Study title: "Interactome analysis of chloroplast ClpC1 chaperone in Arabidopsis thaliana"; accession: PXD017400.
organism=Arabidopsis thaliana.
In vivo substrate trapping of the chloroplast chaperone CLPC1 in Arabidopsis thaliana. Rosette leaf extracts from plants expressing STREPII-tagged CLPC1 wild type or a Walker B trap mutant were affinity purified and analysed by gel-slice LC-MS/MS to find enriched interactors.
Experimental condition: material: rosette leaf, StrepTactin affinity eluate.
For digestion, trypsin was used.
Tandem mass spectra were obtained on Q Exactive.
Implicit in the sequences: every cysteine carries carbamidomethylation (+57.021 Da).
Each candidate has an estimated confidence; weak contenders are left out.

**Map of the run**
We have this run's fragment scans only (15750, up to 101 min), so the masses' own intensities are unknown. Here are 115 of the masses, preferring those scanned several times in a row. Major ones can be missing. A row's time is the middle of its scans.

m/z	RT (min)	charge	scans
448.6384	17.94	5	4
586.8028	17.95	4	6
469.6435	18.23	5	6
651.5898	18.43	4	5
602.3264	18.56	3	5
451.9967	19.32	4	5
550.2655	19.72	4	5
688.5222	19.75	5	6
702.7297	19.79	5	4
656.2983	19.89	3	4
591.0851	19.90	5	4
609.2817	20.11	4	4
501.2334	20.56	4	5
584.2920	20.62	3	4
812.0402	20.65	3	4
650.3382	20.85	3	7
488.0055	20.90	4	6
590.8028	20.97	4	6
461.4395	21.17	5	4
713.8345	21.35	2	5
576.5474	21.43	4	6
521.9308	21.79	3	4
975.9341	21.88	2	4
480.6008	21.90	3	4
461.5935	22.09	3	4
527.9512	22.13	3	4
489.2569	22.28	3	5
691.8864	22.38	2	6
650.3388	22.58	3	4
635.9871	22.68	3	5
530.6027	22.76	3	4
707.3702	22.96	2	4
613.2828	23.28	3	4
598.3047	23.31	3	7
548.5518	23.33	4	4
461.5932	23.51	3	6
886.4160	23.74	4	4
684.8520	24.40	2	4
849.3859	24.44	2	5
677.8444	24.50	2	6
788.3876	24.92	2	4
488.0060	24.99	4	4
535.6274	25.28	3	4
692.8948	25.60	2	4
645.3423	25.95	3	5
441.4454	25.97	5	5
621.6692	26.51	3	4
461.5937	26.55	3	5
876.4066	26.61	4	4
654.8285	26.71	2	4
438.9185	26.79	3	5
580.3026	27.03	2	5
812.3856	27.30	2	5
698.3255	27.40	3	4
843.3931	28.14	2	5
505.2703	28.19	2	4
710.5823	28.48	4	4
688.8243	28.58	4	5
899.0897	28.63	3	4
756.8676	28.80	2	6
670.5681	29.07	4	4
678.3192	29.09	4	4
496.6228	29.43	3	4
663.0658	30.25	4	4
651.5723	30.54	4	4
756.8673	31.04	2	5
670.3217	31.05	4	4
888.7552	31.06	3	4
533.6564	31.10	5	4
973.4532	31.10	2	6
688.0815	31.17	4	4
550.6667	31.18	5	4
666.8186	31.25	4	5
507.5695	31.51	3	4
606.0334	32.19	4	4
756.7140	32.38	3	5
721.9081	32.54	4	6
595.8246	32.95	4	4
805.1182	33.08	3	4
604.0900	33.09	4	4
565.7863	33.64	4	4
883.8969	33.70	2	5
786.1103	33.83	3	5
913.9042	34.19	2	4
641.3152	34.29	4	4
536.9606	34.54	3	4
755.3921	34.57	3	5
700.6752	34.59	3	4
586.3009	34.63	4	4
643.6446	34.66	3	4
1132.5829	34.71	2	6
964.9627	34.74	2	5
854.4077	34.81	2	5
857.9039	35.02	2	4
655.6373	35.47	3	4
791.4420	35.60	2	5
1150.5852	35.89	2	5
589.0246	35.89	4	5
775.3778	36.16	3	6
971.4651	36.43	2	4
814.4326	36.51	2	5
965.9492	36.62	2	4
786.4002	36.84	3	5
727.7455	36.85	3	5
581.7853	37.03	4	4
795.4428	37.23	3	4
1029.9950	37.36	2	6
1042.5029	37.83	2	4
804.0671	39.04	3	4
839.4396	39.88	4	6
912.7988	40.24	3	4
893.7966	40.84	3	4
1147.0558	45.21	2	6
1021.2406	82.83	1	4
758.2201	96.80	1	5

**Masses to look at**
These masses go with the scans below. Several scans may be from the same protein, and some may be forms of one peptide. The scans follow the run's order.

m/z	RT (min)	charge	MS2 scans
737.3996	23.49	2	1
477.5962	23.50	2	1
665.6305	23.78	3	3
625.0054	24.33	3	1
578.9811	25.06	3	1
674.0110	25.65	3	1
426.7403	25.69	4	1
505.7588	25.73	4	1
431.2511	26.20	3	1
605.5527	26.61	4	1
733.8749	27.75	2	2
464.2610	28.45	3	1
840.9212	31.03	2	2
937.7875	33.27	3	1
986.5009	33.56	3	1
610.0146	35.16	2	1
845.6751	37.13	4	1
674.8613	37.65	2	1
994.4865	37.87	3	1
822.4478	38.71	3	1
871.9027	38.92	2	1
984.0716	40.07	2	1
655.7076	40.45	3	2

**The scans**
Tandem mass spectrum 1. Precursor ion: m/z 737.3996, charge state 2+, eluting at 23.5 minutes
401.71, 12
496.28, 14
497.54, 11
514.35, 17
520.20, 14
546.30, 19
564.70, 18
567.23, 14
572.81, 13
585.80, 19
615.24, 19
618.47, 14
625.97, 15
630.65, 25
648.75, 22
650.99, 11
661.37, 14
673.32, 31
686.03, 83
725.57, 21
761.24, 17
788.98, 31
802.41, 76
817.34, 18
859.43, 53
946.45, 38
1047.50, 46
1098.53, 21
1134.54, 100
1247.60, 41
Annotation:
m/z 1134.54: y12
m/z 802.41: y8
m/z 859.43: y9
m/z 1047.50: y11
m/z 1247.60: y13
m/z 946.45: y10
m/z 401.71: y8^2
Sequence: LILSTSGPPSSSTAR
Conf.: high
Protein: Histidine--tRNA ligase, cytoplasmic (At3g02760, F4IYF8)

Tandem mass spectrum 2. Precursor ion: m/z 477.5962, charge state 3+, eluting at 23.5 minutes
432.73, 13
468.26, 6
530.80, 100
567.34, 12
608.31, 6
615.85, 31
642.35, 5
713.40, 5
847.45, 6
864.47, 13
Annotation:
m/z 530.80: y9^2
m/z 615.85: y11^2
m/z 432.73: y7^2
m/z 864.47: y7
m/z 847.45: y7-NH3
Sequence: AEGIPVSPYSVRR
Conf.: high
Protein: Tripeptidyl-peptidase 2 (TPP2, F4JVN6)

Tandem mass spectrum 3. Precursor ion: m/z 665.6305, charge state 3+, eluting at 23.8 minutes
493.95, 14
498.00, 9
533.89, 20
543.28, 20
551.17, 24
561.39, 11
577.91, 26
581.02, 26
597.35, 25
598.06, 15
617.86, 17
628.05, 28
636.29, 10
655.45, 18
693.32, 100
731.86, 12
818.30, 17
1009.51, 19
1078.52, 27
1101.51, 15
Annotation: no ion series assigned
Sequence: not identified

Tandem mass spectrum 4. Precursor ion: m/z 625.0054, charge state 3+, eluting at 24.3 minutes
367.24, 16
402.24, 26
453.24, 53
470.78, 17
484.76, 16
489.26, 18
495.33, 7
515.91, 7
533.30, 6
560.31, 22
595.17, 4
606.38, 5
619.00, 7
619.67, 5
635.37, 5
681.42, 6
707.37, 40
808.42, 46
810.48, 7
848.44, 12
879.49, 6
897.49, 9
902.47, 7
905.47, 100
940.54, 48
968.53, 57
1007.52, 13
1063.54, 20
Annotation:
m/z 905.47: y9
m/z 968.53: b8
m/z 453.24: y9^2
m/z 940.54: a8
m/z 808.42: y8
m/z 707.37: y7
m/z 402.24: y4
m/z 560.31: y6
m/z 1063.54: y11
m/z 489.26: y5
m/z 484.76: b8^2
m/z 897.49: b7
m/z 495.33: b4
m/z 619.00: parent-H2O^3
m/z 681.42: b5
m/z 879.49: b7-H2O
m/z 533.30: b9^2
Sequence: RPIKWESAPTFASPSAK
Conf.: very high
Protein: Tripeptidyl-peptidase 2 (TPP2, F4JVN6)

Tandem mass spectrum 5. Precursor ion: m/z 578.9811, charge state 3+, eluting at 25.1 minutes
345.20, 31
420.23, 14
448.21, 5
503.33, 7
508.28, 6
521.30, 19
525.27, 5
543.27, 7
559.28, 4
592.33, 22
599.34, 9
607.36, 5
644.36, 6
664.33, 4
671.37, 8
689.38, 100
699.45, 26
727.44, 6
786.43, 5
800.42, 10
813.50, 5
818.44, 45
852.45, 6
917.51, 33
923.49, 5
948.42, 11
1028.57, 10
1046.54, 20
Annotation:
m/z 689.38: y7
m/z 818.44: b7
m/z 917.51: b8
m/z 345.20: y7^2
m/z 592.33: y6
m/z 1046.54: b9
m/z 521.30: y5
m/z 420.23: a4
m/z 800.42: b7-H2O
m/z 671.37: y7-H2O
m/z 644.36: y12^2
m/z 786.43: y15^2
m/z 448.21: b4
m/z 559.28: b5-NH3
Sequence: YGNIKIEVEPATSSVK
Conf.: high
Protein: 5-oxoprolinase 1 (OXP1, Q9FIZ7)

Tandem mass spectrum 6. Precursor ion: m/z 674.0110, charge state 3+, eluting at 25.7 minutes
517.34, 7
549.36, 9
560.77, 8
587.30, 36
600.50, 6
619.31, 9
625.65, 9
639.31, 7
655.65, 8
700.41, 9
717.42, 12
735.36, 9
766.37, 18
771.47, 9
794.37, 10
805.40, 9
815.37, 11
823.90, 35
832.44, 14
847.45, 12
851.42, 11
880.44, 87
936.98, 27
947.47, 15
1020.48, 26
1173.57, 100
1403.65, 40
Annotation:
m/z 1173.57: y10
m/z 880.44: y15^2
m/z 1403.65: y12
m/z 587.30: y10^2
m/z 823.90: y14^2
m/z 936.98: y16^2
m/z 766.37: y13^2
m/z 947.47: y8
m/z 832.44: y7
m/z 717.42: y6
m/z 847.45: b7
m/z 815.37: y14-NH3^2
m/z 700.41: b6-H2O
m/z 517.34: y4
Sequence: FLLDKTEPEDDEAEKLK
Conf.: very high
Protein: Tripeptidyl-peptidase 2 (TPP2, F4JVN6)

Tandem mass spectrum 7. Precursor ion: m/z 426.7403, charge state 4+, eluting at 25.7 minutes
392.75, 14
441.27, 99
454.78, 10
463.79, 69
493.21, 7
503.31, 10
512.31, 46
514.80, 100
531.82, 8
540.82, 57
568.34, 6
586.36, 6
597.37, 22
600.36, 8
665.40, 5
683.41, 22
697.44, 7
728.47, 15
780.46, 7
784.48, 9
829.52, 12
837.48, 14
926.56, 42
Annotation:
m/z 463.79: y8^2
m/z 540.82: y10^2
m/z 512.31: y9^2
m/z 926.56: y8
m/z 683.41: int. PTKDKL
m/z 597.37: y11^2
m/z 728.47: y6
m/z 829.52: y7
m/z 454.78: y8-H2O^2
m/z 503.31: y9-H2O^2
m/z 531.82: y10-H2O^2
m/z 600.36: y5
m/z 493.21: b4-H2O
Sequence: EAFYLGPPTKDKLPK
Conf.: very high
Protein: Tripeptidyl-peptidase 2 (TPP2, F4JVN6)

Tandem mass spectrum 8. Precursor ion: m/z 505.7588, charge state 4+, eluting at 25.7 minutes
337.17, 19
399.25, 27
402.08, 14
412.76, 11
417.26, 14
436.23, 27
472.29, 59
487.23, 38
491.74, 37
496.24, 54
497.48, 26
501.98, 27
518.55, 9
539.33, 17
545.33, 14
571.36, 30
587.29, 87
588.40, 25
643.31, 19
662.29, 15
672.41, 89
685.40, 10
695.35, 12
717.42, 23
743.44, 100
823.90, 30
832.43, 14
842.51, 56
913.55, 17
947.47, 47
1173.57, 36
The same neutral mass as scan 6, at another charge and at about the same time. Shared peaks include scan 6's y6, y7, y8, y10, y10^2 and y14^2.
Annotation:
m/z 587.29: y10^2
m/z 947.47: y8
m/z 1173.57: y10
m/z 823.90: y14^2
m/z 717.42: y6
m/z 643.31: b11-H2O^2
m/z 832.43: y7
Sequence: FLLDKTEPEDDEAEKLK
Conf.: high
Protein: Tripeptidyl-peptidase 2 (TPP2, F4JVN6)

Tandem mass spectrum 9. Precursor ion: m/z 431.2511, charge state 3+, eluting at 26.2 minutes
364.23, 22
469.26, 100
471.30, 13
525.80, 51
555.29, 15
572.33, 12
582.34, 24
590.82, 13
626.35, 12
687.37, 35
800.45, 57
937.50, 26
Annotation:
m/z 469.26: y9^2
m/z 800.45: y8
m/z 525.80: y10^2
m/z 687.37: y7
m/z 937.50: y9
m/z 582.34: y11^2
m/z 471.30: y5
m/z 572.33: y6
Sequence: GAILHIDTGPGLK
Conf.: very high
Protein: Trafficking protein particle complex II-specific subunit 130 homolog (TRS130, F4K0C4)

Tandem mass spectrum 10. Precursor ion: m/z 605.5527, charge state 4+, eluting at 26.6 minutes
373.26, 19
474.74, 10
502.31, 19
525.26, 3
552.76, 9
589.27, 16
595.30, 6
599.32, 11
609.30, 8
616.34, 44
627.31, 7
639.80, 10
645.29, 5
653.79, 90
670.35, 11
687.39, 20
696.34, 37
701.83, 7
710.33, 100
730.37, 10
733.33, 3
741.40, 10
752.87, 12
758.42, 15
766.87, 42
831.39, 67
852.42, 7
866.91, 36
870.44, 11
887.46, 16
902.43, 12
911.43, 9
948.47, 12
Annotation:
m/z 710.33: b13^2
m/z 653.79: b12^2
m/z 831.39: b15^2
m/z 616.34: y5
m/z 766.87: b14^2
m/z 866.91: b16^2
m/z 687.39: y6
m/z 373.26: y3
m/z 887.46: y8
m/z 589.27: b11^2
m/z 758.42: y7
m/z 902.43: b17^2
m/z 870.44: y8-NH3
m/z 670.35: y6-NH3
m/z 599.32: y5-NH3
m/z 741.40: y7-NH3
m/z 911.43: b9
Sequence: SDAGDKISHHEEIIEAANEVVR
Conf.: high
Protein: Tripeptidyl-peptidase 2 (TPP2, F4JVN6)

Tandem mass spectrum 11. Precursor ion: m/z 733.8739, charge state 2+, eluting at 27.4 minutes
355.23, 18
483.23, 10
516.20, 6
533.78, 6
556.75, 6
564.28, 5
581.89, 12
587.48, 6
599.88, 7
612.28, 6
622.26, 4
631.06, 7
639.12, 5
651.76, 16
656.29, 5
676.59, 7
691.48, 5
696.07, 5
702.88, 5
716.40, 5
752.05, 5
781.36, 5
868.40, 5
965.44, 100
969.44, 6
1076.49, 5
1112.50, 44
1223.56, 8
Annotation:
m/z 965.44: y9
m/z 1112.50: y10
m/z 355.23: b3
m/z 483.23: y9^2
m/z 516.20: int. PSSDE
m/z 781.36: y7
Sequence: LLQFPSSDETTTK
Conf.: high
Protein: 5-oxoprolinase 1 (OXP1, Q9FIZ7)

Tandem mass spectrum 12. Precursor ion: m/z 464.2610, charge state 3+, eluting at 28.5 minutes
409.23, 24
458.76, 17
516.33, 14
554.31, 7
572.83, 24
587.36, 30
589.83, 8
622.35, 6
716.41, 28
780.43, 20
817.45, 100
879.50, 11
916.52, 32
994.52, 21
Annotation:
m/z 817.45: y7
m/z 916.52: y8
m/z 587.36: y5
m/z 716.41: y6
m/z 409.23: y7^2
m/z 572.83: y10^2
m/z 458.76: y8^2
m/z 516.33: y4
m/z 622.35: y11^2
Sequence: FVDLVTEAVNKR
Conf.: very high
Protein: Tripeptidyl-peptidase 2 (TPP2, F4JVN6)

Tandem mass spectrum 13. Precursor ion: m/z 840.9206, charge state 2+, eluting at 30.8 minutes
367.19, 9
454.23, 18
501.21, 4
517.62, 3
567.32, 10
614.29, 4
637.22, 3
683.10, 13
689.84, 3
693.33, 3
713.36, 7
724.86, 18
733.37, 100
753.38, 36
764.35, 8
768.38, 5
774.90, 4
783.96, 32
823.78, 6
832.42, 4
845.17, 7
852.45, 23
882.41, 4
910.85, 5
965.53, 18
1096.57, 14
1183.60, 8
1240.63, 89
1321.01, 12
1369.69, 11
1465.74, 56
Annotation:
m/z 733.37: y14^2
m/z 1240.63: y12
m/z 1465.74: y14
m/z 753.38: y7
m/z 852.45: y8
m/z 724.86: y14-NH3^2
m/z 965.53: y9
m/z 454.23: y4
m/z 1096.57: y10
m/z 567.32: y5
m/z 367.19: y3
m/z 1183.60: y11
m/z 774.90: y15-H2O^2
m/z 501.21: int. PQGSM
Sequence: NTPQGSMLVGEISYGK
Conf.: very high
Protein: Tripeptidyl-peptidase 2 (TPP2, F4JVN6)

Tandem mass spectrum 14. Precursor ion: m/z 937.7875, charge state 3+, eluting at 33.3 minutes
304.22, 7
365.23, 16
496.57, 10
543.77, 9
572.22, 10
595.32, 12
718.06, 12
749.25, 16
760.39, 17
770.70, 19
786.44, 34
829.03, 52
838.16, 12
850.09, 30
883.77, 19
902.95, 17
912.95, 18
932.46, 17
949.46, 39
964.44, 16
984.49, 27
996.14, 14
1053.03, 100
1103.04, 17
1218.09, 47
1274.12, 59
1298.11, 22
Annotation:
m/z 1053.03: y19^2
m/z 1274.12: y23^2
m/z 949.46: y9
m/z 984.49: y18^2
m/z 760.39: y14^2
m/z 902.95: y17^2
m/z 365.23: y3
Sequence: YTIDDVHYVADSDRLVPAGETEFAK
Conf.: high
Protein: T10O22.24 (Q9LM23)

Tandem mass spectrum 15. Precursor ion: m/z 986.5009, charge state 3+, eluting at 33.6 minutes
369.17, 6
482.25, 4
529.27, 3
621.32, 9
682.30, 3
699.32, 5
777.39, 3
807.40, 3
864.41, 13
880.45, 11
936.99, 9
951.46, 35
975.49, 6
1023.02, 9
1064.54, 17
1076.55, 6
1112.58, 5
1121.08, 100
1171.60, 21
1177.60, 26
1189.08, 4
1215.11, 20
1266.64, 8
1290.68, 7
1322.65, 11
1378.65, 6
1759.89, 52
Annotation:
m/z 1121.08: y21^2
m/z 1759.89: y16
m/z 1177.60: y11
m/z 1171.60: y22^2
m/z 1215.11: y23^2
m/z 1322.65: y25^2
m/z 880.45: y16^2
m/z 936.99: y17^2
m/z 1023.02: y19^2
m/z 1290.68: y12
m/z 1076.55: y10
m/z 975.49: y9
m/z 1378.65: y26-NH3^2
m/z 1112.58: y21-NH3^2
m/z 699.32: b7-H2O
m/z 529.27: b5
Sequence: ALENTSTPVGDLPEDKLTTGQGLMQVDK
Conf.: high
Protein: Tripeptidyl-peptidase 2 (TPP2, F4JVN6)

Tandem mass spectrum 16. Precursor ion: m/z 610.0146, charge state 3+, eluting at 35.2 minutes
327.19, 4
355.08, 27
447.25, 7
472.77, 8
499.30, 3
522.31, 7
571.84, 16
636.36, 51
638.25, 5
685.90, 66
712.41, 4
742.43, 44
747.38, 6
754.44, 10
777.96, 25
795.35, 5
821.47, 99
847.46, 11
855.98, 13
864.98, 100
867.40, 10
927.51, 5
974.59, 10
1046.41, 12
Annotation:
m/z 864.98: y16^2
m/z 821.47: y15^2
m/z 685.90: y12^2
m/z 636.36: y11^2
m/z 742.43: y13^2
m/z 777.96: y14^2
m/z 571.84: y10^2
m/z 855.98: y16-H2O^2
m/z 472.77: y8^2
m/z 522.31: y9^2
m/z 927.51: y8-NH3
m/z 712.41: y6-NH3
Sequence: VSSALVEVVSQISTRPR
Conf.: very high
Protein: T10O22.24 (Q9LM23)

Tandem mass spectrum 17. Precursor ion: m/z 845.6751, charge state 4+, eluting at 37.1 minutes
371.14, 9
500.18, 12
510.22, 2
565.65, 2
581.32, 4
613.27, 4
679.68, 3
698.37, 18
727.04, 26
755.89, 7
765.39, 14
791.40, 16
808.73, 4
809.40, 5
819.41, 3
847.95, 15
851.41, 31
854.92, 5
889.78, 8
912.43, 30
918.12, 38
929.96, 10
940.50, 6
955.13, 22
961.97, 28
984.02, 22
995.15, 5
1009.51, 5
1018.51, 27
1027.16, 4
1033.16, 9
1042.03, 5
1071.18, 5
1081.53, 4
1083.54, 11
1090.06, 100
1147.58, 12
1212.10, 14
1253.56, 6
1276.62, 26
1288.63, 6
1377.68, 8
Annotation:
m/z 1090.06: y19^2
m/z 918.12: y24^3
m/z 851.41: y22^3
m/z 1276.62: y22^2
m/z 727.04: y19^3
m/z 984.02: y17^2
m/z 698.37: y11^2
m/z 791.40: y13^2
m/z 847.95: y14^2
m/z 765.39: y20^3
m/z 1212.10: y21^2
m/z 1147.58: y20^2
m/z 755.89: y12^2
m/z 940.50: y16^2
m/z 581.32: y9^2
Sequence: VALDTQSLEEDPDSGKLADFSPLTNYRIER
Conf.: high
Protein: Tripeptidyl-peptidase 2 (TPP2, F4JVN6)

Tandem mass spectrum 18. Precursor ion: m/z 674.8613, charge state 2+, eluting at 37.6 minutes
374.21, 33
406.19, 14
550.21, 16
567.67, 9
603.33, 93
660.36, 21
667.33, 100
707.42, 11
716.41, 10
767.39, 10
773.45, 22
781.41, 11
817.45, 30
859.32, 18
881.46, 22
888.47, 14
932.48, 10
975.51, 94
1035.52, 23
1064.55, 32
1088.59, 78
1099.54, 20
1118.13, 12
Annotation:
m/z 975.51: y9
m/z 1088.59: y10
m/z 374.21: b3
m/z 773.45: y7
m/z 660.36: y6
m/z 888.47: y8
Sequence: M(+15.99)LLSDIGIDLSR
Conf.: high
Protein: Bifunctional aspartokinase/homoserine dehydrogenase 2, chloroplastic (AKHSDH2, O81852)

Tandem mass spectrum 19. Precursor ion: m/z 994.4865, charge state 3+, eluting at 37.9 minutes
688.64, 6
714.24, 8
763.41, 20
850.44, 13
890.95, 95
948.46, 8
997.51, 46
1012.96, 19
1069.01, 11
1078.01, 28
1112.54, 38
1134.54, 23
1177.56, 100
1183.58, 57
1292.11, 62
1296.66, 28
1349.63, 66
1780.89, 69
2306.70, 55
Annotation:
m/z 1177.56: y21^2
m/z 890.95: y16^2
m/z 1780.89: y16
m/z 1349.63: y24^2
m/z 1292.11: y23^2
m/z 1183.58: y10
m/z 997.51: y8
m/z 1112.54: y9
m/z 1296.66: y11
m/z 763.41: y6
m/z 850.44: y7
m/z 948.46: y17^2
Sequence: VALDTQSLEEDPDSGKLADFSPLTNYR
Conf.: high
Protein: Tripeptidyl-peptidase 2 (TPP2, F4JVN6)

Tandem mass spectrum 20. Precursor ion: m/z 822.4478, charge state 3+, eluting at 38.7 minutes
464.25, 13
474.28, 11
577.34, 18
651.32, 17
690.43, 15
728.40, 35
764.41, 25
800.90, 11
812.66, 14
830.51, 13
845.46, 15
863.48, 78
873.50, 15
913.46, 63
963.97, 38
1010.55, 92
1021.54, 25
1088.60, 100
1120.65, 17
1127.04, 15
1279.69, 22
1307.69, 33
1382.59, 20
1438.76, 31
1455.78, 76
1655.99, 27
Annotation:
m/z 1088.60: y11
m/z 1010.55: b9
m/z 863.48: b8
m/z 1455.78: y15
m/z 728.40: y15^2
m/z 1438.76: y15-NH3
m/z 764.41: b7
m/z 651.32: b6
m/z 845.46: b8-H2O
m/z 830.51: y8
Sequence: HPGVPYIVFPGNVGNSTALAEVVK
Conf.: high
Protein: T10O22.24 (Q9LM23)

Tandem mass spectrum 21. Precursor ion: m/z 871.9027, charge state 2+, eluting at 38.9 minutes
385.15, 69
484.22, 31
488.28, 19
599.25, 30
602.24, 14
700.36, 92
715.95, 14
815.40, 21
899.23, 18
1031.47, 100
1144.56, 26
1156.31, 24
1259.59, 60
Annotation:
m/z 1031.47: y9
m/z 700.36: y6
m/z 385.15: b3
m/z 1259.59: y11
m/z 484.22: b4
m/z 599.25: b5
m/z 1144.56: y10
m/z 488.28: y4
Sequence: (-17.03)-QCLVDLSEDPDVDVR
Conf.: very high
Protein: Serine/threonine-protein phosphatase 2A 65 kDa regulatory subunit A alpha isoform (PP2AA1, Q38845)

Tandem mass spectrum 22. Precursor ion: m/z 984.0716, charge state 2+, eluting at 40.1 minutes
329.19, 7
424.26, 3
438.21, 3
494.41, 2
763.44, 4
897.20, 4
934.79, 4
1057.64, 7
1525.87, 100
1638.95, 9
Annotation:
m/z 1525.87: y14
m/z 1638.95: y15
m/z 1057.64: y9
m/z 763.44: y14^2
m/z 424.26: b5-H2O
Sequence: TAGVIPANSVQSISIQLLR
Conf.: low
Protein: T10O22.24 (Q9LM23), if the peptide is right

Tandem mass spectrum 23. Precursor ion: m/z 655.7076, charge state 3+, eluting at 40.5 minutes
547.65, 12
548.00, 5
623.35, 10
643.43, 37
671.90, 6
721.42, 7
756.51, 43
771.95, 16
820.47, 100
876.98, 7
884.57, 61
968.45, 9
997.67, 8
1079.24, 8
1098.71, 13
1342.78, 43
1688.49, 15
Annotation: no ion series assigned
Sequence: no confident match

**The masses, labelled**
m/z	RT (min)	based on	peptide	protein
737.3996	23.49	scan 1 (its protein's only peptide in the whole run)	LILSTSGPPSSSTAR	At3g02760 (rests on one peptide)
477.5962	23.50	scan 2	AEGIPVSPYSVRR	TPP2
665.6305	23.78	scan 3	unlabelled	-
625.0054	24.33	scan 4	RPIKWESAPTFASPSAK	TPP2
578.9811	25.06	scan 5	YGNIKIEVEPATSSVK	OXP1
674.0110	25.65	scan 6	FLLDKTEPEDDEAEKLK	TPP2
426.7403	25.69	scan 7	EAFYLGPPTKDKLPK	TPP2
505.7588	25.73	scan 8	FLLDKTEPEDDEAEKLK	TPP2
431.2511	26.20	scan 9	GAILHIDTGPGLK	TRS130
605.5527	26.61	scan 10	SDAGDKISHHEEIIEAANEVVR	TPP2
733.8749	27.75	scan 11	LLQFPSSDETTTK	OXP1
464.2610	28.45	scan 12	FVDLVTEAVNKR	TPP2
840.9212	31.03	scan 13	NTPQGSMLVGEISYGK	TPP2
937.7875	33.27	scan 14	YTIDDVHYVADSDRLVPAGETEFAK	T10O22.24 (Q9LM23)
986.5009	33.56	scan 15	ALENTSTPVGDLPEDKLTTGQGLMQVDK	TPP2
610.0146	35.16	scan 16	VSSALVEVVSQISTRPR	T10O22.24 (Q9LM23)
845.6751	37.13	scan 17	VALDTQSLEEDPDSGKLADFSPLTNYRIER	TPP2
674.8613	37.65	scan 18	M(+15.99)LLSDIGIDLSR	AKHSDH2
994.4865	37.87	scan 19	VALDTQSLEEDPDSGKLADFSPLTNYR	TPP2
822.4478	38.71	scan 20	HPGVPYIVFPGNVGNSTALAEVVK	T10O22.24 (Q9LM23)
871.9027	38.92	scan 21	(-17.03)-QCLVDLSEDPDVDVR	PP2AA1
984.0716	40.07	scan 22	TAGVIPANSVQSISIQLLR (uncertain)	T10O22.24 (Q9LM23), if the peptide is right
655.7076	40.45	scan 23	unlabelled	-

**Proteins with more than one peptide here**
- Scans 2, 4, 6, 7, 8, 10, 12, 13, 15, 17 and 19: 10 peptides of Tripeptidyl-peptidase 2 (TPP2, F4JVN6). These scans cover residues 310-339, 449-460, 577-617, 818-834, 1065-1095, 1199-1220 and 1230-1246 of its 1380 residues.
- Scans 5 and 11: 2 peptides of 5-oxoprolinase 1 (OXP1, Q9FIZ7). These scans cover residues 714-729 and 900-912 of its 1266 residues.
- Scans 14, 16 and 20: 3 peptides of T10O22.24 (Q9LM23). These scans cover residues 809-833, 1118-1134 and 1178-1201 of its 1486 residues. Scan 22 may belong here too.